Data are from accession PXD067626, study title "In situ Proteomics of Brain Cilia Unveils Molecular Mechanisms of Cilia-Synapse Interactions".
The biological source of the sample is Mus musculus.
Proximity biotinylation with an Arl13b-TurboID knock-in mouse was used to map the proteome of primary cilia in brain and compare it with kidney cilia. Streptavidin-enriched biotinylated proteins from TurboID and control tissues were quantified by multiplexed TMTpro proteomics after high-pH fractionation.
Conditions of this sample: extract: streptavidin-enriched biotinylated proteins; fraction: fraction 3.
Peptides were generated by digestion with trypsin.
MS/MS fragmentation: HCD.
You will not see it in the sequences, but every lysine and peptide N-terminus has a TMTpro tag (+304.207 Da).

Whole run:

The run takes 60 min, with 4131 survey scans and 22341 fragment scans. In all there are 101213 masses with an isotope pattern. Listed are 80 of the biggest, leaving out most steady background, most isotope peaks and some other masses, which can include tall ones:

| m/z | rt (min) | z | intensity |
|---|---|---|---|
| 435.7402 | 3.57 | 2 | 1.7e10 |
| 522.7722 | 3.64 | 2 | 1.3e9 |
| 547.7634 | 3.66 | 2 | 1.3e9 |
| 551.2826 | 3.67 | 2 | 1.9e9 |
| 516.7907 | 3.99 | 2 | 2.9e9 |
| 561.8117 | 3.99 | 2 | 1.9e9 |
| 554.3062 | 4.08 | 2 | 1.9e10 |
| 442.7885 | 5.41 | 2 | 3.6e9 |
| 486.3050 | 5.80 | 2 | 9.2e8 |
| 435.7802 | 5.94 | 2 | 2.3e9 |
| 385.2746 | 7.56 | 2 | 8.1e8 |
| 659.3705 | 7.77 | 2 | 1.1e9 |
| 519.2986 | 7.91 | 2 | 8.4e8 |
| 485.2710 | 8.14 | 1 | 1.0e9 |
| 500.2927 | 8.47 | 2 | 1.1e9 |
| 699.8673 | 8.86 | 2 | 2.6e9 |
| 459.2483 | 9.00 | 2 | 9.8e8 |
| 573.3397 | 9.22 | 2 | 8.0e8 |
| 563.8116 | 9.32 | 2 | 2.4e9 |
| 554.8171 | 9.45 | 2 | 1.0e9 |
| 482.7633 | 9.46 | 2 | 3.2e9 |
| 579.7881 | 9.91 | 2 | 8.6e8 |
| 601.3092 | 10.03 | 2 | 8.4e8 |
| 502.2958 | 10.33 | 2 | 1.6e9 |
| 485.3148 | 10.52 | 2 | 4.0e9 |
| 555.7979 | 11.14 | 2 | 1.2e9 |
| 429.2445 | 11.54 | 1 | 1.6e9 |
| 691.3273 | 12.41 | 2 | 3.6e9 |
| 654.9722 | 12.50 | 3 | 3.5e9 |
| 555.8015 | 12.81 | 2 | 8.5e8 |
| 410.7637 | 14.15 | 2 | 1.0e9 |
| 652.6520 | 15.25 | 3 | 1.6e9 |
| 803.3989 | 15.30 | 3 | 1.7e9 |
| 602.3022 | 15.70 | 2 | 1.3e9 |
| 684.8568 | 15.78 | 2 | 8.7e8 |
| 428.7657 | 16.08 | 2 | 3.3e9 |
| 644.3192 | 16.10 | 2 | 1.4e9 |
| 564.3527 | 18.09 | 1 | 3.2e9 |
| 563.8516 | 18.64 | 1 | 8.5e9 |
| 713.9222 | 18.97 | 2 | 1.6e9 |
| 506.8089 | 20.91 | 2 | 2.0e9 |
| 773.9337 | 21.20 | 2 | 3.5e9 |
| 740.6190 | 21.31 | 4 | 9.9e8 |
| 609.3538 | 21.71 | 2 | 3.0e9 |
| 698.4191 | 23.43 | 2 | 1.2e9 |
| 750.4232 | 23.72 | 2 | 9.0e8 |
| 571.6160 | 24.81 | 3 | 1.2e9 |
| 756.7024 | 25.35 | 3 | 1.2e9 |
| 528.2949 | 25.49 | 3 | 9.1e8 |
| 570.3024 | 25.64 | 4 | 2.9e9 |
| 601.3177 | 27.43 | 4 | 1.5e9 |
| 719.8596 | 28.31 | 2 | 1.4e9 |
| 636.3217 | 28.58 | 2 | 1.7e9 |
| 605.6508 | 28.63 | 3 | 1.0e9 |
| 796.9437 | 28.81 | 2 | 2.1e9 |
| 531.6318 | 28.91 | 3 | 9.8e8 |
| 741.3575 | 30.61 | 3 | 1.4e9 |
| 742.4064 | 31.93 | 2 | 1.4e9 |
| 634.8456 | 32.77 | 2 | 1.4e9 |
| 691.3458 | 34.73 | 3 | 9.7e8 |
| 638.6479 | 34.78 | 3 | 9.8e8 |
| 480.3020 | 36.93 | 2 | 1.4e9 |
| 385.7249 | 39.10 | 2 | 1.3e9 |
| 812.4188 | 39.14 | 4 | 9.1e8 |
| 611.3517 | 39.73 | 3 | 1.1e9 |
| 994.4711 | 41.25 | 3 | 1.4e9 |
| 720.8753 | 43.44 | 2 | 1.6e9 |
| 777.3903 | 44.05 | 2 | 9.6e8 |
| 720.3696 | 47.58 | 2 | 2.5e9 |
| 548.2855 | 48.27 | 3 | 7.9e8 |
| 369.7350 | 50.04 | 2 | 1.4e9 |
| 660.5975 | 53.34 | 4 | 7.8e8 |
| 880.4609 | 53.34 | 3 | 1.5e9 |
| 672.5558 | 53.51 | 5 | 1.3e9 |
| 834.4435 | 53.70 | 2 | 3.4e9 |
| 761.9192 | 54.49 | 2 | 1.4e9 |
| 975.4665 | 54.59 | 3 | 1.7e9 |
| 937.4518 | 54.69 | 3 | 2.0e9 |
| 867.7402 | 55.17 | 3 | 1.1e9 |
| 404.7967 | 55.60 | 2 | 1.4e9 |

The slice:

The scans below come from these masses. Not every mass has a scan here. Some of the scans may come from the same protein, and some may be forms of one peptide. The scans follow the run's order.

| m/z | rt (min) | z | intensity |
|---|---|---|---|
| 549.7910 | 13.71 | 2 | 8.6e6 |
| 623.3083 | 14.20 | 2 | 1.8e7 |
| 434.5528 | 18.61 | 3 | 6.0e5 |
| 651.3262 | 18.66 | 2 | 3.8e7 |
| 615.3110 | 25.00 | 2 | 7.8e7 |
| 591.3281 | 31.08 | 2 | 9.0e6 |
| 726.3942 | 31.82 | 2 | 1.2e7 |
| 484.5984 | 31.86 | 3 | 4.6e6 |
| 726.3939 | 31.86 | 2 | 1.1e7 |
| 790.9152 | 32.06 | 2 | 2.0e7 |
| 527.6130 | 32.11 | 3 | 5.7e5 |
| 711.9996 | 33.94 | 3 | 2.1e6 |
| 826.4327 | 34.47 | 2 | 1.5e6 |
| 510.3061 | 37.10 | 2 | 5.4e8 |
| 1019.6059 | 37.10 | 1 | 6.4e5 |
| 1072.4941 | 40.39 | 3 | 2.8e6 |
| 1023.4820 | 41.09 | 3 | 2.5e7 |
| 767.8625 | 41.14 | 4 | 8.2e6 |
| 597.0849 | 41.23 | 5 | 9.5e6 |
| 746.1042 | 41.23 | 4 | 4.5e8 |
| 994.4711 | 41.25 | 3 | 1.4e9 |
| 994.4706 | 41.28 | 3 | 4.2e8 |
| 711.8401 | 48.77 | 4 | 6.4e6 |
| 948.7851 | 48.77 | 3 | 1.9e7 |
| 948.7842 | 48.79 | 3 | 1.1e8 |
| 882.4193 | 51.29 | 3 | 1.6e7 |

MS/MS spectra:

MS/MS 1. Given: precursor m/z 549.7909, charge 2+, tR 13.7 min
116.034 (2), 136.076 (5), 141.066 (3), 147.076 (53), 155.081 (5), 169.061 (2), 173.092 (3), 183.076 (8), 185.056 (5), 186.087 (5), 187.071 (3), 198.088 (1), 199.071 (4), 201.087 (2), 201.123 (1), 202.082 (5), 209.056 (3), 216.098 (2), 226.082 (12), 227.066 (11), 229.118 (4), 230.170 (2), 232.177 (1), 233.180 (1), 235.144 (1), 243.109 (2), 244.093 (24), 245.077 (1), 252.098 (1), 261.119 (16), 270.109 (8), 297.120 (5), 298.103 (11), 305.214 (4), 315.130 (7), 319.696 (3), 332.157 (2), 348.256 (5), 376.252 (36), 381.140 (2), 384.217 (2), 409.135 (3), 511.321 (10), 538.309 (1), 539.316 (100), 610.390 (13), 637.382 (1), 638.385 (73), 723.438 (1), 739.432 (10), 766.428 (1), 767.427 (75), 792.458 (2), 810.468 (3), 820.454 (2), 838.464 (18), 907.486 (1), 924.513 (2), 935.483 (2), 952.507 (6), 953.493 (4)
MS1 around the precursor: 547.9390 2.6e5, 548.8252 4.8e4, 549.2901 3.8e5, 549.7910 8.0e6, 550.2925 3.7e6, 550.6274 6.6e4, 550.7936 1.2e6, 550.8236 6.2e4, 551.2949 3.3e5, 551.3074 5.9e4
Call: AYVEANQ
Probability: 99%
Ion assignments:
116.034 2 unknown
136.076 5 Imm-Y
141.066 3 unknown
147.076 53 y1
155.081 5 unknown
169.061 2 unknown
173.092 3 int. EA-CO
183.076 8 int. EA-H2O
185.056 5 unknown
186.087 5 int. AN
187.071 3 unknown
198.088 1 unknown
199.071 4 unknown
201.087 2 int. EA
201.123 1 int. VE-CO
202.082 5 unknown
209.056 3 unknown
216.098 2 unknown
226.082 12 unknown
227.066 11 unknown
229.118 4 int. VE
230.170 2 unknown
232.177 1 unknown
233.180 1 unknown
235.144 1 unknown
243.109 2 y2-H2O
244.093 24 y2-NH3
245.077 1 unknown
252.098 1 unknown
261.119 16 y2
270.109 8 unknown
297.120 5 unknown
298.103 11 unknown
305.214 4 intact tag
315.130 7 y3-NH3
319.696 3 unknown
332.157 2 y3
348.256 5 a1
376.252 36 b1
381.140 2 unknown
384.217 2 unknown
409.135 3 unknown
511.321 10 a2
538.309 1 unknown
539.316 100 b2
610.390 13 a3
637.382 1 unknown
638.385 73 b3
723.438 1 unknown
739.432 10 a4
766.428 1 unknown
767.427 75 b4
792.458 2 unknown
810.468 3 a5
820.454 2 b5-H2O
838.464 18 b5
907.486 1 unknown
924.513 2 a6
935.483 2 b6-NH3
952.507 6 b6
953.493 4 unknown

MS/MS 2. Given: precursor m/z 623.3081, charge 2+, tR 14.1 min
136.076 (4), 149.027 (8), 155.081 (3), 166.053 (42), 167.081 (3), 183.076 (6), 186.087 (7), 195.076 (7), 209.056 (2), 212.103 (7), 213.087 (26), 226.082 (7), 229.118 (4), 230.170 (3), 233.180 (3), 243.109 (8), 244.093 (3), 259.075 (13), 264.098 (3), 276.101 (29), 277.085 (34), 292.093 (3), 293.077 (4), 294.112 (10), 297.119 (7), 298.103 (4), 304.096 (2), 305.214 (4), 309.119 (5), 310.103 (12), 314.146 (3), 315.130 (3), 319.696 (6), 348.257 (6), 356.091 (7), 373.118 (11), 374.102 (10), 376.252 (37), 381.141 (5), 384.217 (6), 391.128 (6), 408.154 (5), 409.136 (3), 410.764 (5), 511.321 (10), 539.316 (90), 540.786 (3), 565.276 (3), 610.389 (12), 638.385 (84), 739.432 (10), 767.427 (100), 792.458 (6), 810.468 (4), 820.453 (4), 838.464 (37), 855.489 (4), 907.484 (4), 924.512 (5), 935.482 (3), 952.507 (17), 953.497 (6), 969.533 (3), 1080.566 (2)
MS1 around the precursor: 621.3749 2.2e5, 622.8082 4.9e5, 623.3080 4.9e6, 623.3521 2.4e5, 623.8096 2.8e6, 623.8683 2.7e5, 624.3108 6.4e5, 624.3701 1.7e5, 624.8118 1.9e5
Against scan 1, the neutral mass is about 147.03 Da heavier. The peaks in common include that scan's b1, b2, b3, b4, b5 and b6. Shifted by that mass: that scan's y1 to 294.112 (y2 here), y2 to 408.154 (y3 here).
Call: AYVEANQM[+15.9949]
Probability: 99%
Ion assignments:
136.076 4 Imm-Y
149.027 8 unknown
155.081 3 unknown
166.053 42 y1
167.081 3 unknown
183.076 6 unknown
186.087 7 int. AN
195.076 7 unknown
209.056 2 unknown
212.103 7 unknown
213.087 26 unknown
226.082 7 unknown
229.118 4 int. VE
230.170 3 unknown
233.180 3 unknown
243.109 8 int. NQ
244.093 3 unknown
259.075 13 unknown
264.098 3 unknown
276.101 29 y2-H2O
277.085 34 y2-NH3
292.093 3 unknown
293.077 4 unknown
294.112 10 y2
297.119 7 int. EAN-H2O
298.103 4 unknown
304.096 2 unknown
305.214 4 intact tag
309.119 5 unknown
310.103 12 unknown
314.146 3 int. ANQ
315.130 3 int. EAN
319.696 6 unknown
348.257 6 a1
356.091 7 unknown
373.118 11 unknown
374.102 10 unknown
376.252 37 b1
381.141 5 unknown
384.217 6 unknown
391.128 6 y3-NH3
408.154 5 y3
409.136 3 unknown
410.764 5 unknown
511.321 10 a2
539.316 90 b2
540.786 3 unknown
565.276 3 unknown
610.389 12 a3
638.385 84 b3
739.432 10 a4
767.427 100 b4
792.458 6 unknown
810.468 4 a5
820.453 4 b5-H2O
838.464 37 b5
855.489 4 unknown
907.484 4 unknown
924.512 5 a6
935.482 3 b6-NH3
952.507 17 b6
953.497 6 unknown
969.533 3 unknown
1080.566 2 b7

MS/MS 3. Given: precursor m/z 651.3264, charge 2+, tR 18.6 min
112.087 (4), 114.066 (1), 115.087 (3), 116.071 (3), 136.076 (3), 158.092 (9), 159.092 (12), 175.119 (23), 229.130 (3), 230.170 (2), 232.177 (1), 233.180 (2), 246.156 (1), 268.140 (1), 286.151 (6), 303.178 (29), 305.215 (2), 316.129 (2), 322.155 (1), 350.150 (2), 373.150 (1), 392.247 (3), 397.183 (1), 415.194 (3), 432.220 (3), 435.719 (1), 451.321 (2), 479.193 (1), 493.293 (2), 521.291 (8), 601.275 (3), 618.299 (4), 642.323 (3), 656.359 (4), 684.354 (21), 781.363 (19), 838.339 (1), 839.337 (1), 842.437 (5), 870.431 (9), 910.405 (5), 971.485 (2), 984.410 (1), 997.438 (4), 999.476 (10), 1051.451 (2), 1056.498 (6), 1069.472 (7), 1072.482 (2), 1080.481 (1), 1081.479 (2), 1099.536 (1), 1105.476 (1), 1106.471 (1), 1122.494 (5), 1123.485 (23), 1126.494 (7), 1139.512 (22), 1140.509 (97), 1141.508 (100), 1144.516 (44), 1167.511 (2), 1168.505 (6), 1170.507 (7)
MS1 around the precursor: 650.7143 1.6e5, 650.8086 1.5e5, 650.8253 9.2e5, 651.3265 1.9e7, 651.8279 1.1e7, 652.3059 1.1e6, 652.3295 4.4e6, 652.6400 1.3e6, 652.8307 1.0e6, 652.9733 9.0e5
Call: SEYWEGAR
Probability: 99%
Ion assignments:
112.087 4 Imm-R-NH3
114.066 1 unknown
115.087 3 unknown
116.071 3 unknown
136.076 3 Imm-Y
158.092 9 y1-NH3
159.092 12 Imm-W
175.119 23 y1
229.130 3 y2-NH3
230.170 2 unknown
232.177 1 unknown
233.180 2 unknown
246.156 1 y2
268.140 1 unknown
286.151 6 y3-NH3
303.178 29 y3
305.215 2 intact tag
316.129 2 unknown
322.155 1 unknown
350.150 2 unknown
373.150 1 int. WEG
392.247 3 b1
397.183 1 unknown
415.194 3 y4-NH3
432.220 3 y4
435.719 1 unknown
451.321 2 unknown
479.193 1 int. EYW
493.293 2 a2
521.291 8 b2
601.275 3 y5-NH3
618.299 4 y5
642.323 3 precursor-H2O++
656.359 4 a3
684.354 21 b3
781.363 19 y6
838.339 1 unknown
839.337 1 unknown
842.437 5 a4
870.431 9 b4
910.405 5 y7
971.485 2 a5
984.410 1 unknown
997.438 4 unknown
999.476 10 b5
1051.451 2 unknown
1056.498 6 b6
1069.472 7 unknown
1072.482 2 unknown
1080.481 1 unknown
1081.479 2 unknown
1099.536 1 unknown
1105.476 1 unknown
1106.471 1 unknown
1122.494 5 unknown
1123.485 23 unknown
1126.494 7 unknown
1139.512 22 unknown
1140.509 97 unknown
1141.508 100 unknown
1144.516 44 unknown
1167.511 2 unknown
1168.505 6 unknown
1170.507 7 unknown

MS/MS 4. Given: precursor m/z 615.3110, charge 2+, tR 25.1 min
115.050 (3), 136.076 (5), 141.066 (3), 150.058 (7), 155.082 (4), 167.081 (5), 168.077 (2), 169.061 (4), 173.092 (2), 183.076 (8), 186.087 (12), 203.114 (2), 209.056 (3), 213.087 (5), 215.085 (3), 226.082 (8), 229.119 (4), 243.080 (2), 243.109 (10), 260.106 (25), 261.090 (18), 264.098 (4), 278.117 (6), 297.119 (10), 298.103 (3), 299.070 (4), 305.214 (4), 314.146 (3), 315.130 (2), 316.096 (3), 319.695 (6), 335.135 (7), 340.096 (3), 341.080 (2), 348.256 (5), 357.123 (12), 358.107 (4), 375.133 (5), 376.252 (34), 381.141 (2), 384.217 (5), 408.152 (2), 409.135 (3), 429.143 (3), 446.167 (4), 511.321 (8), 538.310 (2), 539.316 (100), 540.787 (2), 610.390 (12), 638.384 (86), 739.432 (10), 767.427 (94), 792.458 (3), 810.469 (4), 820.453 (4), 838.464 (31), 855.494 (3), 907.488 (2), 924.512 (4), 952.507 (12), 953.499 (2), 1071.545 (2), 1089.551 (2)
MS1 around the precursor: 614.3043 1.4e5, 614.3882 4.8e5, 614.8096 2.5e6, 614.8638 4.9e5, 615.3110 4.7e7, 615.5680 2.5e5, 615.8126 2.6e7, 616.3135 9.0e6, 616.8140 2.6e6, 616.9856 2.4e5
Compared with scan 2, the neutral mass is about 15.99 Da lighter. Recurring here: scan 2's b1, b2, b3, b4, b5 and b6. Shifted by that mass: scan 2's y1 to 150.058, y2 to 278.117.
Call: AYVEANQM
Probability: 99%
Ion assignments:
115.050 3 unknown
136.076 5 Imm-Y
141.066 3 unknown
150.058 7 y1
155.082 4 unknown
167.081 5 unknown
168.077 2 unknown
169.061 4 unknown
173.092 2 unknown
183.076 8 unknown
186.087 12 int. AN
203.114 2 unknown
209.056 3 unknown
213.087 5 unknown
215.085 3 unknown
226.082 8 unknown
229.119 4 int. VE
243.080 2 unknown
243.109 10 int. NQ
260.106 25 y2-H2O
261.090 18 y2-NH3
264.098 4 unknown
278.117 6 y2
297.119 10 int. EAN-H2O
298.103 3 unknown
299.070 4 unknown
305.214 4 intact tag
314.146 3 int. ANQ
315.130 2 int. EAN
316.096 3 unknown
319.695 6 unknown
335.135 7 unknown
340.096 3 unknown
341.080 2 unknown
348.256 5 a1
357.123 12 unknown
358.107 4 unknown
375.133 5 y3-NH3
376.252 34 b1
381.141 2 unknown
384.217 5 unknown
408.152 2 unknown
409.135 3 unknown
429.143 3 unknown
446.167 4 y4-NH3
511.321 8 a2
538.310 2 unknown
539.316 100 b2
540.787 2 unknown
610.390 12 a3
638.384 86 b3
739.432 10 a4
767.427 94 b4
792.458 3 unknown
810.469 4 a5
820.453 4 b5-H2O
838.464 31 b5
855.494 3 unknown
907.488 2 unknown
924.512 4 a6
952.507 12 b6
953.499 2 unknown
1071.545 2 unknown
1089.551 2 unknown

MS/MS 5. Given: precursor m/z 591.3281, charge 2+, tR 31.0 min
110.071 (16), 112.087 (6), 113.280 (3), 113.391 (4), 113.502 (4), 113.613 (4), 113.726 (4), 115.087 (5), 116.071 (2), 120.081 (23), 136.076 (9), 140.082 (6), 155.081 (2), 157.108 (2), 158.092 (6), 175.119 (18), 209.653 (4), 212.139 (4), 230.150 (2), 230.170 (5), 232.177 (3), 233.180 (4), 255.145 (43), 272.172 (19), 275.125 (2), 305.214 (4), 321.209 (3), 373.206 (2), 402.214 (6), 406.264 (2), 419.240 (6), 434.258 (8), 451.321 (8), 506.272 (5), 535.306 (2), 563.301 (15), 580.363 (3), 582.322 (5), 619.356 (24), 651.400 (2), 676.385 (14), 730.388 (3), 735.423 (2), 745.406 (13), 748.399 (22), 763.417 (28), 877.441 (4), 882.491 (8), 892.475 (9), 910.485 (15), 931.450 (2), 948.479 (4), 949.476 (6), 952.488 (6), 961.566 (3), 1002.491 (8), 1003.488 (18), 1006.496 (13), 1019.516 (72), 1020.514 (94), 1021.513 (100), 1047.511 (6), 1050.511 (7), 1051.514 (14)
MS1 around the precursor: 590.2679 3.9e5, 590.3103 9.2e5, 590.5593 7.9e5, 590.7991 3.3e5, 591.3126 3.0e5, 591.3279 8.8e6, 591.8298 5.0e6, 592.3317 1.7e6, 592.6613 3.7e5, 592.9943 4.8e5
Call: EELSFPR
Probability: 99%
Ion assignments:
110.071 16 unknown
112.087 6 Imm-R-NH3
113.280 3 unknown
113.391 4 unknown
113.502 4 unknown
113.613 4 unknown
113.726 4 unknown
115.087 5 unknown
116.071 2 unknown
120.081 23 Imm-F
136.076 9 unknown
140.082 6 unknown
155.081 2 unknown
157.108 2 y1-H2O
158.092 6 y1-NH3
175.119 18 y1
209.653 4 unknown
212.139 4 unknown
230.150 2 unknown
230.170 5 unknown
232.177 3 unknown
233.180 4 unknown
255.145 43 y2-NH3
272.172 19 y2
275.125 2 unknown
305.214 4 intact tag
321.209 3 unknown
373.206 2 unknown
402.214 6 y3-NH3
406.264 2 a1
419.240 6 y3
434.258 8 b1
451.321 8 unknown
506.272 5 y4
535.306 2 a2
563.301 15 b2
580.363 3 unknown
582.322 5 precursor-H2O++
619.356 24 y5
651.400 2 unknown
676.385 14 b3
730.388 3 y6-H2O
735.423 2 a4
745.406 13 b4-H2O
748.399 22 y6
763.417 28 b4
877.441 4 unknown
882.491 8 a5
892.475 9 b5-H2O
910.485 15 b5
931.450 2 unknown
948.479 4 unknown
949.476 6 unknown
952.488 6 unknown
961.566 3 unknown
1002.491 8 unknown
1003.488 18 unknown
1006.496 13 unknown
1019.516 72 unknown
1020.514 94 unknown
1021.513 100 unknown
1047.511 6 unknown
1050.511 7 unknown
1051.514 14 unknown

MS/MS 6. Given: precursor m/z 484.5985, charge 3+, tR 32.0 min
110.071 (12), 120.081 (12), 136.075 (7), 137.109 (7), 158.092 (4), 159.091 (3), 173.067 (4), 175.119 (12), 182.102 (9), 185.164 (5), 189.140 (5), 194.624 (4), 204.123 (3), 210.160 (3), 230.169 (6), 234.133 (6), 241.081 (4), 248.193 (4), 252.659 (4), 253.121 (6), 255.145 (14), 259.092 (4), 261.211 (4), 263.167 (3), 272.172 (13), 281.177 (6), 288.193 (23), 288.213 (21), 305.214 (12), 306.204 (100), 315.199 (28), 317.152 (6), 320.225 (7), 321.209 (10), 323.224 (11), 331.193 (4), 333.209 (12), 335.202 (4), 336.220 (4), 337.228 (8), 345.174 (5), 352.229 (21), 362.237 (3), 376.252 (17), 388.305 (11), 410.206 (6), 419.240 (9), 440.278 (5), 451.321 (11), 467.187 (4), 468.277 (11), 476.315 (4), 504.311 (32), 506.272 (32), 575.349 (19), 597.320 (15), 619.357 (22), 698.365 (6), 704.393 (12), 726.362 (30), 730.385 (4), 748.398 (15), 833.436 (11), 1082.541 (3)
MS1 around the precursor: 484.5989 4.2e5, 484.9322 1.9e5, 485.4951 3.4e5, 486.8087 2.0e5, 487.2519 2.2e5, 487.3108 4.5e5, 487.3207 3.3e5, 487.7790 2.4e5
Compared with scan 5, this peptide measures about 270.13 Da heavier. Shared peaks include that scan's y1, y2, y3, y4, y5 and y6. Moved by the same mass: scan 5's b1 to 704.393 (b4 here), b2 to 833.436 (b5 here).
Call: AQAEELSFPR
Probability: 99%
Ion assignments:
110.071 12 unknown
120.081 12 Imm-F
136.075 7 unknown
137.109 7 unknown
158.092 4 y1-NH3
159.091 3 unknown
173.067 4 unknown
175.119 12 y1
182.102 9 unknown
185.164 5 unknown
189.140 5 unknown
194.624 4 unknown
204.123 3 unknown
210.160 3 unknown
230.169 6 unknown
234.133 6 unknown
241.081 4 unknown
248.193 4 unknown
252.659 4 unknown
253.121 6 unknown
255.145 14 y2-NH3
259.092 4 unknown
261.211 4 unknown
263.167 3 unknown
272.172 13 y2
281.177 6 unknown
288.193 23 unknown
288.213 21 unknown
305.214 12 intact tag
306.204 100 unknown
315.199 28 unknown
317.152 6 unknown
320.225 7 unknown
321.209 10 unknown
323.224 11 unknown
331.193 4 unknown
333.209 12 unknown
335.202 4 unknown
336.220 4 unknown
337.228 8 unknown
345.174 5 unknown
352.229 21 unknown
362.237 3 unknown
376.252 17 b1
388.305 11 unknown
410.206 6 unknown
419.240 9 y3
440.278 5 unknown
451.321 11 unknown
467.187 4 unknown
468.277 11 unknown
476.315 4 a2
504.311 32 b2
506.272 32 y4
575.349 19 b3
597.320 15 unknown
619.357 22 y5
698.365 6 unknown
704.393 12 b4
726.362 30 unknown
730.385 4 y6-H2O
748.398 15 y6
833.436 11 b5
1082.541 3 unknown

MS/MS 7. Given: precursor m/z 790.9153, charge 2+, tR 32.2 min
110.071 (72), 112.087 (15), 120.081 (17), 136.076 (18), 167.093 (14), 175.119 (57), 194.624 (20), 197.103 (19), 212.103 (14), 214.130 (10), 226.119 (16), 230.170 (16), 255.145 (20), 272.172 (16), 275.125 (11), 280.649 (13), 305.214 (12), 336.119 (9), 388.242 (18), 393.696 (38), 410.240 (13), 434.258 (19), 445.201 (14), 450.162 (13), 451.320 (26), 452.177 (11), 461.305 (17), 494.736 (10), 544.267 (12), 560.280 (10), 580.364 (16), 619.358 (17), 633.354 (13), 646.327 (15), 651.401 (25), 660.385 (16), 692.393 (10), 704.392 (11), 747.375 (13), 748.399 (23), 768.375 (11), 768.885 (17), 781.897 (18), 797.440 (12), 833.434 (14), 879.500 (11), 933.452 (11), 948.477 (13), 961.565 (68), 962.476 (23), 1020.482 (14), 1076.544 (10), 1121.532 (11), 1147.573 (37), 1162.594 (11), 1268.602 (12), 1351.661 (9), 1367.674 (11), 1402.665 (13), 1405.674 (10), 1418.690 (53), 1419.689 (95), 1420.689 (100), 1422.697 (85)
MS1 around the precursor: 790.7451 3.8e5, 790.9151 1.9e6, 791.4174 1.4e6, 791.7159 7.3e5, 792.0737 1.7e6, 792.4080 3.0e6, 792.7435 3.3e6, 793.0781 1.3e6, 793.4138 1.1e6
Against scan 6, this peptide measures about 129.04 Da heavier. Shared peaks include scan 6's y1, y2, y5 and y6. Moved by the same mass: that scan's b2 to 633.354 (b3 here), b3 to 704.392 (b4 here), b4 to 833.434 (b5 here), b5 to 962.476 (b6 here).
Call: EAQAEELSFPR
Probability: 99%
Ion assignments:
110.071 72 unknown
112.087 15 Imm-R-NH3
120.081 17 Imm-F
136.076 18 unknown
167.093 14 unknown
175.119 57 y1
194.624 20 unknown
197.103 19 unknown
212.103 14 unknown
214.130 10 unknown
226.119 16 unknown
230.170 16 unknown
255.145 20 y2-NH3
272.172 16 y2
275.125 11 unknown
280.649 13 unknown
305.214 12 intact tag
336.119 9 unknown
388.242 18 unknown
393.696 38 unknown
410.240 13 unknown
434.258 19 b1
445.201 14 unknown
450.162 13 unknown
451.320 26 unknown
452.177 11 unknown
461.305 17 unknown
494.736 10 unknown
544.267 12 unknown
560.280 10 unknown
580.364 16 unknown
619.358 17 y5
633.354 13 b3
646.327 15 unknown
651.401 25 unknown
660.385 16 unknown
692.393 10 unknown
704.392 11 b4
747.375 13 unknown
748.399 23 y6
768.375 11 unknown
768.885 17 unknown
781.897 18 unknown
797.440 12 unknown
833.434 14 b5
879.500 11 unknown
933.452 11 unknown
948.477 13 y8
961.565 68 unknown
962.476 23 b6
1020.482 14 unknown
1076.544 10 y9
1121.532 11 unknown
1147.573 37 y10
1162.594 11 b8
1268.602 12 unknown
1351.661 9 unknown
1367.674 11 unknown
1402.665 13 unknown
1405.674 10 unknown
1418.690 53 unknown
1419.689 95 unknown
1420.689 100 unknown
1422.697 85 unknown

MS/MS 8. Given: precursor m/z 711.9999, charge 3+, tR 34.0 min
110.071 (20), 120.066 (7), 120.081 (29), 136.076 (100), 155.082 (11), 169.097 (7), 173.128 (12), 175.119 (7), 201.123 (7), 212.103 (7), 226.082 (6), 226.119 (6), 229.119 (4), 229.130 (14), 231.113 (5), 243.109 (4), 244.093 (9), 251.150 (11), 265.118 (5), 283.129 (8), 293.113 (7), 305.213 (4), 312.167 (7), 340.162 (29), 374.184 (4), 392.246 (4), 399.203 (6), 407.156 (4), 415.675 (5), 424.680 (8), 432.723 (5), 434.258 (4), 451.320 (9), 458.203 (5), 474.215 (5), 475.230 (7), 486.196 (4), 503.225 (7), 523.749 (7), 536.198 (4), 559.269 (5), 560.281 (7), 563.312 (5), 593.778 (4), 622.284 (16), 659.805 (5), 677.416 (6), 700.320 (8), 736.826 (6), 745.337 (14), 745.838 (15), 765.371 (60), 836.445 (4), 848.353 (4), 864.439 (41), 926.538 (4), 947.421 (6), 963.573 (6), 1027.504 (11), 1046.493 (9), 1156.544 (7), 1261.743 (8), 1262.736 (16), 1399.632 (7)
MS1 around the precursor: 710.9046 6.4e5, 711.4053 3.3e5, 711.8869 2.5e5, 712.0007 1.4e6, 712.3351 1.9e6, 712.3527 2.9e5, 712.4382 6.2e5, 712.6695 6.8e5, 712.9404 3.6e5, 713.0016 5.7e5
Call: SGNSDVYENEIPGGQYT
Probability: 99%
Ion assignments:
110.071 20 unknown
120.066 7 y1
120.081 29 unknown
136.076 100 Imm-Y
155.082 11 unknown
169.097 7 unknown
173.128 12 unknown
175.119 7 unknown
201.123 7 unknown
212.103 7 int. PGG
226.082 6 unknown
226.119 6 unknown
229.119 4 unknown
229.130 14 unknown
231.113 5 unknown
243.109 4 int. GGQ
244.093 9 unknown
251.150 11 unknown
265.118 5 y2-H2O
283.129 8 y2
293.113 7 unknown
305.213 4 intact tag
312.167 7 unknown
340.162 29 int. PGGQ
374.184 4 unknown
392.246 4 b1
399.203 6 unknown
407.156 4 int. YEN
415.675 5 unknown
424.680 8 unknown
432.723 5 unknown
434.258 4 unknown
451.320 9 unknown
458.203 5 unknown
474.215 5 unknown
475.230 7 unknown
486.196 4 unknown
503.225 7 int. PGGQY
523.749 7 unknown
536.198 4 int. YENE
559.269 5 unknown
560.281 7 unknown
563.312 5 b3
593.778 4 unknown
622.284 16 y6
659.805 5 unknown
677.416 6 unknown
700.320 8 unknown
736.826 6 unknown
745.337 14 unknown
745.838 15 unknown
765.371 60 b5
836.445 4 a6
848.353 4 unknown
864.439 41 b6
926.538 4 unknown
947.421 6 unknown
963.573 6 unknown
1027.504 11 b7
1046.493 9 unknown
1156.544 7 b8
1261.743 8 unknown
1262.736 16 unknown
1399.632 7 b10

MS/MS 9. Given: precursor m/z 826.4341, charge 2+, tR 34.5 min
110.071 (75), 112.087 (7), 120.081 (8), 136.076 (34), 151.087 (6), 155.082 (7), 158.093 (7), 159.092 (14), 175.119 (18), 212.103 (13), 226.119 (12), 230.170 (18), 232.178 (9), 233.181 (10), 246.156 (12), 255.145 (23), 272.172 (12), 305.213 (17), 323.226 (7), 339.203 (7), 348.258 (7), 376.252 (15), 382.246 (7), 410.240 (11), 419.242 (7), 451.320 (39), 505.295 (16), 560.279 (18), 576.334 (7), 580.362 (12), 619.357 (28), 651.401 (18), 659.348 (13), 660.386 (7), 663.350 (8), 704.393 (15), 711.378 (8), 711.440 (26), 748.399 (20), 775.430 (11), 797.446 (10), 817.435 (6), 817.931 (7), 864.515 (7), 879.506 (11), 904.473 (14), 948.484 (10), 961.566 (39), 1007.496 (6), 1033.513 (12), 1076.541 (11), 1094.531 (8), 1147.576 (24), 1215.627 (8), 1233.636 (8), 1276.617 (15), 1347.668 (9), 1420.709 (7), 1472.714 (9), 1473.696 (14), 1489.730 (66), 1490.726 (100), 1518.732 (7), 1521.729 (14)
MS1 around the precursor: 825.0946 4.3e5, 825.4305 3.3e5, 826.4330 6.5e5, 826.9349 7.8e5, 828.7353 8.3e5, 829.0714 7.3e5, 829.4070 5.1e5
Against scan 7, this peptide measures about 71.04 Da heavier. Shared peaks include scan 7's y1, y2, y5, y6, y8, y9 and y10. Shifted by that mass: scan 7's b1 to 505.295 (b2 here), b3 to 704.393 (b4 here), b4 to 775.430 (b5 here), b5 to 904.473 (b6 here), b6 to 1033.513 (b7 here).
Call: AEAQAEELSFPR
Probability: 99%
Ion assignments:
110.071 75 unknown
112.087 7 Imm-R-NH3
120.081 8 Imm-F
136.076 34 unknown
151.087 6 unknown
155.082 7 unknown
158.093 7 y1-NH3
159.092 14 unknown
175.119 18 y1
212.103 13 unknown
226.119 12 unknown
230.170 18 unknown
232.178 9 unknown
233.181 10 unknown
246.156 12 unknown
255.145 23 y2-NH3
272.172 12 y2
305.213 17 intact tag
323.226 7 unknown
339.203 7 unknown
348.258 7 a1
376.252 15 b1
382.246 7 unknown
410.240 11 unknown
419.242 7 y3
451.320 39 unknown
505.295 16 b2
560.279 18 unknown
576.334 7 b3
580.362 12 unknown
619.357 28 y5
651.401 18 unknown
659.348 13 unknown
660.386 7 unknown
663.350 8 unknown
704.393 15 b4
711.378 8 unknown
711.440 26 unknown
748.399 20 y6
775.430 11 b5
797.446 10 unknown
817.435 6 precursor-H2O++
817.931 7 precursor-NH3++
864.515 7 unknown
879.506 11 unknown
904.473 14 b6
948.484 10 y8
961.566 39 unknown
1007.496 6 unknown
1033.513 12 b7
1076.541 11 y9
1094.531 8 unknown
1147.576 24 y10
1215.627 8 b9-H2O
1233.636 8 b9
1276.617 15 y11
1347.668 9 unknown
1420.709 7 unknown
1472.714 9 unknown
1473.696 14 unknown
1489.730 66 unknown
1490.726 100 unknown
1518.732 7 unknown
1521.729 14 unknown

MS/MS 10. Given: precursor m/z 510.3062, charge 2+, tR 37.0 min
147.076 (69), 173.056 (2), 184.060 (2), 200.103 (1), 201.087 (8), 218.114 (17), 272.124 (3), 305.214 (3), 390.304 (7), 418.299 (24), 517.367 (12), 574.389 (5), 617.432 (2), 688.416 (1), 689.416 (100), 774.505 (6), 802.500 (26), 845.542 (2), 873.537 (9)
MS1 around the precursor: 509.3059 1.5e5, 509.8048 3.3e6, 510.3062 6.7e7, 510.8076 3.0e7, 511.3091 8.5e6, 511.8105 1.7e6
Call: IVGDLAQ
Probability: 99%
Ion assignments:
147.076 69 y1
173.056 2 int. GD
184.060 2 unknown
200.103 1 y2-H2O
201.087 8 y2-NH3
218.114 17 y2
272.124 3 int. VGD
305.214 3 intact tag
390.304 7 a1
418.299 24 b1
517.367 12 b2
574.389 5 b3
617.432 2 unknown
688.416 1 unknown
689.416 100 b4
774.505 6 a5
802.500 26 b5
845.542 2 a6
873.537 9 b6

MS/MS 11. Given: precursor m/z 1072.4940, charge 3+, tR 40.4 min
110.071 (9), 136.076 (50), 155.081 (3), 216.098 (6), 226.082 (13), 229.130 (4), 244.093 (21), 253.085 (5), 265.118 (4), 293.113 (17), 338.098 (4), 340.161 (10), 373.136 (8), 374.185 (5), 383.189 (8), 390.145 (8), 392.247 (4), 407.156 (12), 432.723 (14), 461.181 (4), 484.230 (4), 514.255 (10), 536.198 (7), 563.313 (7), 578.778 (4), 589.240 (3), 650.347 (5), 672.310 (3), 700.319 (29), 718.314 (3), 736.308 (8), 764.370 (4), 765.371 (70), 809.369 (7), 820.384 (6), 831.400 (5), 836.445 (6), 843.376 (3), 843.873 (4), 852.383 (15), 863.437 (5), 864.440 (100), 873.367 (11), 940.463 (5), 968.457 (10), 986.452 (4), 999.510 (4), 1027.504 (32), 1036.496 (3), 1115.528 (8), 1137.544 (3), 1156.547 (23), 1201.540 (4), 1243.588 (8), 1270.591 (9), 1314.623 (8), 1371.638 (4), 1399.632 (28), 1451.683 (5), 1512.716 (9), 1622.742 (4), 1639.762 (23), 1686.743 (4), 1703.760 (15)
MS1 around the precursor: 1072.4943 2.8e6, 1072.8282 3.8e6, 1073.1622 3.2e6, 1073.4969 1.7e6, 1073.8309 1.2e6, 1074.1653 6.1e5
Relative to scan 8, the neutral mass is about 1081.48 Da heavier. Recurring here: that scan's b1, b3, b5, b6, b7, b8 and b10. Moved by the same mass: scan 8's y1 to 1201.540 (y10 here), y6 to 1703.760 (y15 here).
Call: SGNSDVYENEIPGGQYTNLHFQAHSM[+15.9949]
Probability: 80%
Alternative assignments: SGNSDVYENEIPGGQYTNLHFQAH[+15.9949]SM 20%
Ion assignments, assuming the first:
110.071 9 Imm-H
136.076 50 Imm-Y
155.081 3 int. PG
216.098 6 int. TN
226.082 13 int. EN-H2O
229.130 4 unknown
244.093 21 int. EN
253.085 5 y2
265.118 4 int. YT
293.113 17 int. YE
338.098 4 unknown
340.161 10 int. PGGQ
373.136 8 int. ENE
374.185 5 unknown
383.189 8 unknown
390.145 8 y3
392.247 4 b1
407.156 12 int. YEN
432.723 14 unknown
461.181 4 y4
484.230 4 int. HFQA
514.255 10 unknown
536.198 7 int. YENE
563.313 7 b3
578.778 4 unknown
589.240 3 y5
650.347 5 b4
672.310 3 y6-CH4SO
700.319 29 unknown
718.314 3 unknown
736.308 8 y6
764.370 4 unknown
765.371 70 b5
809.369 7 y7-CH4SO
820.384 6 y15-CH4SO++
831.400 5 unknown
836.445 6 a6
843.376 3 y15-H2O++
843.873 4 y15-NH3++
852.383 15 y15++
863.437 5 unknown
864.440 100 b6
873.367 11 y7
940.463 5 unknown
968.457 10 unknown
986.452 4 y8
999.510 4 a7
1027.504 32 b7
1036.496 3 y9-CH4SO
1115.528 8 unknown
1137.544 3 y10-CH4SO
1156.547 23 b8
1201.540 4 y10
1243.588 8 unknown
1270.591 9 b9
1314.623 8 unknown
1371.638 4 a10
1399.632 28 b10
1451.683 5 unknown
1512.716 9 b11
1622.742 4 unknown
1639.762 23 y15-CH4SO
1686.743 4 y15-NH3
1703.760 15 y15

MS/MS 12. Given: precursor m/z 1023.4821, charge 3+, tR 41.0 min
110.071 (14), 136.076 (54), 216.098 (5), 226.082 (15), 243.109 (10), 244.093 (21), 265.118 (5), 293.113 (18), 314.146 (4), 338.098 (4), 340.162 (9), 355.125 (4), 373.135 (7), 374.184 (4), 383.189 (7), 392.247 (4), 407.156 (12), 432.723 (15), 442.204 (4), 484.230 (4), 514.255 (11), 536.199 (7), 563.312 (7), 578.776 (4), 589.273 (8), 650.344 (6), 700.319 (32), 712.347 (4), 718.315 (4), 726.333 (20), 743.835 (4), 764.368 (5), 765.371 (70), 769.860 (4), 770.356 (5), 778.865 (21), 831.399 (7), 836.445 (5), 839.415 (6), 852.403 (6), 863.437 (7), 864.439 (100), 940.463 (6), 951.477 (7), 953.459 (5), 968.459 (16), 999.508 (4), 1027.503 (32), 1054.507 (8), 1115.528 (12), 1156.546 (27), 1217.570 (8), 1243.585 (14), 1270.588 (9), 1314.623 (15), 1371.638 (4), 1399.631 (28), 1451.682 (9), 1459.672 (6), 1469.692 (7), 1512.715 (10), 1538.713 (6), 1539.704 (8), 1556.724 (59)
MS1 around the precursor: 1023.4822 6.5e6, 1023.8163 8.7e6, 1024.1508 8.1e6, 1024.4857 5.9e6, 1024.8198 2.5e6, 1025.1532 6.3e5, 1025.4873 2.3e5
Compared with scan 8, this peptide measures about 934.45 Da heavier. Recurring here: that scan's b1, b3, b5, b6, b7, b8 and b10. Shifted by that mass: scan 8's y1 to 1054.507 (y9 here), y2 to 1217.570 (y10 here), y6 to 1556.724 (y14 here).
Call: SGNSDVYENEIPGGQYTNLHFQAHS
Probability: 99%
Ion assignments:
110.071 14 Imm-H
136.076 54 Imm-Y
216.098 5 int. TN
226.082 15 int. EN-H2O
243.109 10 y2
244.093 21 int. EN
265.118 5 int. YT
293.113 18 int. YE
314.146 4 y3
338.098 4 unknown
340.162 9 int. PGGQ
355.125 4 int. ENE-H2O
373.135 7 int. ENE
374.184 4 unknown
383.189 7 unknown
392.247 4 b1
407.156 12 int. YEN
432.723 15 unknown
442.204 4 y4
484.230 4 int. HFQA
514.255 11 unknown
536.199 7 int. YENE
563.312 7 b3
578.776 4 unknown
589.273 8 y5
650.344 6 b4
700.319 32 unknown
712.347 4 unknown
718.315 4 unknown
726.333 20 y6
743.835 4 unknown
764.368 5 unknown
765.371 70 b5
769.860 4 y14-H2O++
770.356 5 y14-NH3++
778.865 21 y14++
831.399 7 unknown
836.445 5 a6
839.415 6 y7
852.403 6 unknown
863.437 7 unknown
864.439 100 b6
940.463 6 unknown
951.477 7 unknown
953.459 5 y8
968.459 16 unknown
999.508 4 a7
1027.503 32 b7
1054.507 8 y9
1115.528 12 unknown
1156.546 27 b8
1217.570 8 y10
1243.585 14 unknown
1270.588 9 b9
1314.623 15 unknown
1371.638 4 a10
1399.631 28 b10
1451.682 9 unknown
1459.672 6 y13
1469.692 7 unknown
1512.715 10 b11
1538.713 6 y14-H2O
1539.704 8 y14-NH3
1556.724 59 y14

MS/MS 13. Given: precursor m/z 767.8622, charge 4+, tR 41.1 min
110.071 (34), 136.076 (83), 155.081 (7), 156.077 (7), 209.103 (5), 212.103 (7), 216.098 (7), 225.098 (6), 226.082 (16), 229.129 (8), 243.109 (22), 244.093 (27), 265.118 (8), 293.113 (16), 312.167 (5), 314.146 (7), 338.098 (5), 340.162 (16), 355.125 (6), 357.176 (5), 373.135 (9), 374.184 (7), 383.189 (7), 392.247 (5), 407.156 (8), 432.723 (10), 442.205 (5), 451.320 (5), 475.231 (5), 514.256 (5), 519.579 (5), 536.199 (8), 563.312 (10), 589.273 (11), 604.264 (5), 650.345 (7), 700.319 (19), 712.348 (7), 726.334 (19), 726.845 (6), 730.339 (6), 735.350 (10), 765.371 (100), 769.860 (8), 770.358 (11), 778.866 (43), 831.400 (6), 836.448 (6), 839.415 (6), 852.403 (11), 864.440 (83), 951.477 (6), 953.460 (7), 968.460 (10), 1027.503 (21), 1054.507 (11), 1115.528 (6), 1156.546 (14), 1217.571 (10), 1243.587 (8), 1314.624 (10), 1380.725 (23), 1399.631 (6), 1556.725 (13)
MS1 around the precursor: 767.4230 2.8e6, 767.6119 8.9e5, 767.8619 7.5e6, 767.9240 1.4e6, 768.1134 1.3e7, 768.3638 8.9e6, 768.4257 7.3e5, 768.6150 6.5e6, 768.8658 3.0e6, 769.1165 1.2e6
The same neutral mass as scan 12, at another charge and at about the same time. The peaks in common include scan 12's y5, y6, y7, y8, y9, y10, y14 and y14++.
Call: SGNSDVYENEIPGGQYTNLHFQAHS
Probability: 99%
Ion assignments:
110.071 34 Imm-H
136.076 83 Imm-Y
155.081 7 int. PG
156.077 7 unknown
209.103 5 int. AH
212.103 7 int. PGG
216.098 7 int. TN
225.098 6 y2-H2O
226.082 16 int. EN-H2O
229.129 8 unknown
243.109 22 y2
244.093 27 int. EN
265.118 8 int. YT
293.113 16 int. YE
312.167 5 unknown
314.146 7 y3
338.098 5 unknown
340.162 16 int. PGGQ
355.125 6 int. ENE-H2O
357.176 5 int. NEI
373.135 9 int. ENE
374.184 7 unknown
383.189 7 unknown
392.247 5 b1
407.156 8 int. YEN
432.723 10 unknown
442.205 5 y4
451.320 5 unknown
475.231 5 unknown
514.256 5 unknown
519.579 5 y14+++
536.199 8 int. YENE
563.312 10 b3
589.273 11 y5
604.264 5 unknown
650.345 7 b4
700.319 19 unknown
712.348 7 unknown
726.334 19 y6
726.845 6 unknown
730.339 6 y13++
735.350 10 unknown
765.371 100 b5
769.860 8 y14-H2O++
770.358 11 y14-NH3++
778.866 43 y14++
831.400 6 unknown
836.448 6 a6
839.415 6 y7
852.403 11 unknown
864.440 83 b6
951.477 6 unknown
953.460 7 y8
968.460 10 unknown
1027.503 21 b7
1054.507 11 y9
1115.528 6 unknown
1156.546 14 b8
1217.571 10 y10
1243.587 8 unknown
1314.624 10 unknown
1380.725 23 unknown
1399.631 6 b10
1556.725 13 y14

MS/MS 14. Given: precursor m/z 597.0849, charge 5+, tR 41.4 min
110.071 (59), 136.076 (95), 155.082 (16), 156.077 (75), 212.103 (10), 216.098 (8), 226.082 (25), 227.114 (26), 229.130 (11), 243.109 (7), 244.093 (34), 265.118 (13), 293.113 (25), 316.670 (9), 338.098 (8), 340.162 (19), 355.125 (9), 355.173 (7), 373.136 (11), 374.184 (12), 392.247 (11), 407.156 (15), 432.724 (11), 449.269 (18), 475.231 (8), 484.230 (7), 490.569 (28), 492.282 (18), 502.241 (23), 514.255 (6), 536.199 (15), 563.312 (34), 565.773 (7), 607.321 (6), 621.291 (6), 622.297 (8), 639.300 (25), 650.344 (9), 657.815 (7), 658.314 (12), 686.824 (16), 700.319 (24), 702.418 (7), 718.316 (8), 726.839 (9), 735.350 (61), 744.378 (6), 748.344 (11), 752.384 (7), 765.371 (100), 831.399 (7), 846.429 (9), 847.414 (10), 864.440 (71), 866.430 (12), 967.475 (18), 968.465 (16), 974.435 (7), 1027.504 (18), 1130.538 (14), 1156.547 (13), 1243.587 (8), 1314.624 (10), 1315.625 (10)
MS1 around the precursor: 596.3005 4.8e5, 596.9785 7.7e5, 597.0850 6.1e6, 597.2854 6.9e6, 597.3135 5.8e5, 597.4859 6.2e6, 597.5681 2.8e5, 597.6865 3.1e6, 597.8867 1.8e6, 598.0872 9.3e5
Compared with scan 13, this peptide measures about 87.03 Da lighter. Recurring here: that scan's b1, b3, b4, b5, b6, b7 and b8. Shifted by that mass: scan 13's y2 to 156.077 (y1 here), y3 to 227.114 (y2 here), y4 to 355.173 (y3 here), y5 to 502.241 (y4 here), y6 to 639.300 (y5 here).
Call: SGNSDVYENEIPGGQYTNLHFQAH
Probability: 99%
Ion assignments:
110.071 59 Imm-H
136.076 95 Imm-Y
155.082 16 int. PG
156.077 75 y1
212.103 10 int. PGG
216.098 8 int. TN
226.082 25 int. EN-H2O
227.114 26 y2
229.130 11 unknown
243.109 7 y4-NH3++
244.093 34 int. EN
265.118 13 int. YT
293.113 25 int. YE
316.670 9 unknown
338.098 8 unknown
340.162 19 int. PGGQ
355.125 9 int. ENE-H2O
355.173 7 y3
373.136 11 int. ENE
374.184 12 unknown
392.247 11 b1
407.156 15 int. YEN
432.724 11 unknown
449.269 18 b2
475.231 8 y8-H2O++
484.230 7 y4-H2O
490.569 28 y13+++
492.282 18 unknown
502.241 23 y4
514.255 6 unknown
536.199 15 int. YENE
563.312 34 b3
565.773 7 y9++
607.321 6 unknown
621.291 6 y10-NH3++
622.297 8 unknown
639.300 25 y5
650.344 9 b4
657.815 7 unknown
658.314 12 y11++
686.824 16 y12++
700.319 24 unknown
702.418 7 unknown
718.316 8 unknown
726.839 9 y13-NH3++
735.350 61 y13++
744.378 6 unknown
748.344 11 b5-NH3
752.384 7 y6
765.371 100 b5
831.399 7 unknown
846.429 9 b6-H2O
847.414 10 b6-NH3
864.440 71 b6
866.430 12 y7
967.475 18 y8
968.465 16 unknown
974.435 7 unknown
1027.504 18 b7
1130.538 14 y9
1156.547 13 b8
1243.587 8 unknown
1314.624 10 unknown
1315.625 10 y11

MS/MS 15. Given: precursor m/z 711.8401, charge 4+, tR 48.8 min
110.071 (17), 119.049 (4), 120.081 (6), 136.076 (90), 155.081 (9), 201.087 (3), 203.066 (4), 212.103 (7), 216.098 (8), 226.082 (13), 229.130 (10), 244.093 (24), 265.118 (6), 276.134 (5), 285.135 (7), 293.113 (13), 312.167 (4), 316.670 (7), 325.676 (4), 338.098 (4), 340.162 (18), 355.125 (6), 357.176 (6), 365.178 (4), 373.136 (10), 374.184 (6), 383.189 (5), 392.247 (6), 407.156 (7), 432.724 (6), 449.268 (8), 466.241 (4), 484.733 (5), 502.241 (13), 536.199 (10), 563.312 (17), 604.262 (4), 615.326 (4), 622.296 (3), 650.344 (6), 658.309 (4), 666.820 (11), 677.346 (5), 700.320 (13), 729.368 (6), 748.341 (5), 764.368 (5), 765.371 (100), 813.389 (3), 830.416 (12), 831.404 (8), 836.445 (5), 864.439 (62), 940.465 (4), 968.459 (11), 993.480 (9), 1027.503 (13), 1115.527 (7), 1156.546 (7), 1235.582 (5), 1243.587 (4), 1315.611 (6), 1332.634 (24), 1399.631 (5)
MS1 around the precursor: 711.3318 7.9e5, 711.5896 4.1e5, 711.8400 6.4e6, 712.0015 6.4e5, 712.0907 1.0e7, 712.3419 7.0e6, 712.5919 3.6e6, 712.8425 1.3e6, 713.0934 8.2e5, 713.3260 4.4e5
Relative to scan 14, this peptide measures about 137.06 Da lighter. Recurring here: scan 14's b1, b2, b3, b4, b5, b6, b7 and b8. Moved by the same mass: scan 14's y5 to 502.241 (y4 here), y6 to 615.326 (y5 here), y7 to 729.368 (y6 here), y8 to 830.416 (y7 here), y9 to 993.480 (y8 here).
Call: SGNSDVYENEIPGGQYTNLHFQA
Probability: 99%
Ion assignments:
110.071 17 Imm-H
119.049 4 unknown
120.081 6 Imm-F
136.076 90 Imm-Y
155.081 9 int. PG
201.087 3 y2-NH3
203.066 4 int. SD
212.103 7 int. PGG
216.098 8 int. TN
226.082 13 int. EN-H2O
229.130 10 unknown
244.093 24 int. EN
265.118 6 int. YT
276.134 5 int. FQ
285.135 7 int. HF
293.113 13 int. YE
312.167 4 unknown
316.670 7 unknown
325.676 4 unknown
338.098 4 unknown
340.162 18 int. PGGQ
355.125 6 int. ENE-H2O
357.176 6 int. NEI
365.178 4 unknown
373.136 10 int. ENE
374.184 6 unknown
383.189 5 unknown
392.247 6 b1
407.156 7 int. YEN
432.724 6 unknown
449.268 8 b2
466.241 4 int. TNLH
484.733 5 unknown
502.241 13 y4
536.199 10 int. YENE
563.312 17 b3
604.262 4 unknown
615.326 4 y5
622.296 3 unknown
650.344 6 b4
658.309 4 y12-NH3++
666.820 11 y12++
677.346 5 unknown
700.320 13 unknown
729.368 6 y6
748.341 5 b5-NH3
764.368 5 unknown
765.371 100 b5
813.389 3 y7-NH3
830.416 12 y7
831.404 8 unknown
836.445 5 a6
864.439 62 b6
940.465 4 unknown
968.459 11 unknown
993.480 9 y8
1027.503 13 b7
1115.527 7 unknown
1156.546 7 b8
1235.582 5 y11
1243.587 4 unknown
1315.611 6 y12-NH3
1332.634 24 y12
1399.631 5 b10

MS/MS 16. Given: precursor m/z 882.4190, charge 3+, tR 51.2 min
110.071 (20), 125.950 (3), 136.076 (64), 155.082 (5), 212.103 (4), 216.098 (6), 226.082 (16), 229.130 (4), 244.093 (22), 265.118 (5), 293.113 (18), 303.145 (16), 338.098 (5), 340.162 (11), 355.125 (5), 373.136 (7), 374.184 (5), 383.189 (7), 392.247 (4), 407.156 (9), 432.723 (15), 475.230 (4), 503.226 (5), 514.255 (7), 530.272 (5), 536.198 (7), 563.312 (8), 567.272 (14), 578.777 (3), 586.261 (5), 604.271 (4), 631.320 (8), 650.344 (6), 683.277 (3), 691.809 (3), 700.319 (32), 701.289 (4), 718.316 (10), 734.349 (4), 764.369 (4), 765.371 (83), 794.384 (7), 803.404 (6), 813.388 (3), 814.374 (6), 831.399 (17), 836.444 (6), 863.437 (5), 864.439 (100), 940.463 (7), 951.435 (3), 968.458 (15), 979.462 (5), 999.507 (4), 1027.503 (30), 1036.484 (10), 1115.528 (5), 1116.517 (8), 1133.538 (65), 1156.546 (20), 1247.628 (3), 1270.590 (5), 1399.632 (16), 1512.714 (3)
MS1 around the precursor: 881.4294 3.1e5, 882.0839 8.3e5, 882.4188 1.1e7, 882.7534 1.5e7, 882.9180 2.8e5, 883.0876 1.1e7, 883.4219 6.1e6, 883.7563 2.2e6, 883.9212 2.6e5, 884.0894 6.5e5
Compared with scan 15, this peptide measures about 199.10 Da lighter. Shared peaks include that scan's b1, b3, b4, b5, b6, b7, b8 and b10. Shifted by that mass: scan 15's y4 to 303.145 (y2 here), y6 to 530.272 (y4 here), y7 to 631.320 (y5 here), y8 to 794.384 (y6 here), y11 to 1036.484 (y9 here).
Call: SGNSDVYENEIPGGQYTNLHF
Probability: 99%
Ion assignments:
110.071 20 Imm-H
125.950 3 unknown
136.076 64 Imm-Y
155.082 5 int. PG
212.103 4 int. PGG
216.098 6 int. TN
226.082 16 int. EN-H2O
229.130 4 unknown
244.093 22 int. EN
265.118 5 int. YT
293.113 18 int. YE
303.145 16 y2
338.098 5 unknown
340.162 11 int. PGGQ
355.125 5 int. ENE-H2O
373.136 7 int. ENE
374.184 5 unknown
383.189 7 unknown
392.247 4 b1
407.156 9 int. YEN
432.723 15 unknown
475.230 4 unknown
503.226 5 int. PGGQY
514.255 7 unknown
530.272 5 y4
536.198 7 int. YENE
563.312 8 b3
567.272 14 y10++
578.777 3 unknown
586.261 5 unknown
604.271 4 int. PGGQYT
631.320 8 y5
650.344 6 b4
683.277 3 unknown
691.809 3 unknown
700.319 32 unknown
701.289 4 unknown
718.316 10 unknown
734.349 4 unknown
764.369 4 unknown
765.371 83 b5
794.384 7 y6
803.404 6 unknown
813.388 3 unknown
814.374 6 unknown
831.399 17 unknown
836.444 6 a6
863.437 5 unknown
864.439 100 b6
940.463 7 unknown
951.435 3 unknown
968.458 15 unknown
979.462 5 y8
999.507 4 a7
1027.503 30 b7
1036.484 10 y9
1115.528 5 y10-H2O
1116.517 8 y10-NH3
1133.538 65 y10
1156.546 20 b8
1247.628 3 unknown
1270.590 5 b9
1399.632 16 b10
1512.714 3 b11

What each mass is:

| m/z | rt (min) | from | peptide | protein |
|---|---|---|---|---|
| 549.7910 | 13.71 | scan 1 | AYVEANQ | Pc |
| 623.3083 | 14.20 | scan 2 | AYVEANQM[+15.9949] | Pc |
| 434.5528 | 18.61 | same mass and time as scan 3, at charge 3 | SEYWEGAR | Pc |
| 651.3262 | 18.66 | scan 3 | SEYWEGAR | Pc |
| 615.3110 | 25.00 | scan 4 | AYVEANQM | Pc |
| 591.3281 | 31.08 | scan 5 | EELSFPR | Pc |
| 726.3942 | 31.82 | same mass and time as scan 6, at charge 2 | AQAEELSFPR | Pc |
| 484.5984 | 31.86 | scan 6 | AQAEELSFPR | Pc |
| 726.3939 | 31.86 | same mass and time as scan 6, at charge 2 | AQAEELSFPR | Pc |
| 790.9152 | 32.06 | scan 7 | EAQAEELSFPR | Pc |
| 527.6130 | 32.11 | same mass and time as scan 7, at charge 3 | EAQAEELSFPR | Pc |
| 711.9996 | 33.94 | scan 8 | SGNSDVYENEIPGGQYT | Pc |
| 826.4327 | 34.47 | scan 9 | AEAQAEELSFPR | Pc |
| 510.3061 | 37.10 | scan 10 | IVGDLAQ | Pc |
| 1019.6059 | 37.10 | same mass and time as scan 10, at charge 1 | IVGDLAQ | Pc |
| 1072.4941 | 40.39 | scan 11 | SGNSDVYENEIPGGQYTNLHFQAHSM[+15.9949] (site uncertain) | Pc |
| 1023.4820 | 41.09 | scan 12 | SGNSDVYENEIPGGQYTNLHFQAHS | Pc |
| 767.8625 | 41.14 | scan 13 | SGNSDVYENEIPGGQYTNLHFQAHS | Pc |
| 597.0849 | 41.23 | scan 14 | SGNSDVYENEIPGGQYTNLHFQAH | Pc |
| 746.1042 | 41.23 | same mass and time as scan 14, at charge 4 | SGNSDVYENEIPGGQYTNLHFQAH | Pc |
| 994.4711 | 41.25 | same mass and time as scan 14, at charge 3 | SGNSDVYENEIPGGQYTNLHFQAH | Pc |
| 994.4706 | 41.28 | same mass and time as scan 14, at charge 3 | SGNSDVYENEIPGGQYTNLHFQAH | Pc |
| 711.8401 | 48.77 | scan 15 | SGNSDVYENEIPGGQYTNLHFQA | Pc |
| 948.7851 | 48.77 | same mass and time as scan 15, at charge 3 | SGNSDVYENEIPGGQYTNLHFQA | Pc |
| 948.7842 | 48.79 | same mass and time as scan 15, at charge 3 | SGNSDVYENEIPGGQYTNLHFQA | Pc |
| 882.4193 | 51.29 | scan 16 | SGNSDVYENEIPGGQYTNLHF | Pc |

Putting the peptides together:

- Scans 1, 2, 3, 4, 5, 6, 7, 8, 9, 10, 11, 12, 13, 14, 15 and 16: 14 peptides of Pyruvate carboxylase, mitochondrial (Pc, Q05920). These scans cover residues 835-842, 856-881, 893-900, 913-919 and 931-942 of its 1178 residues.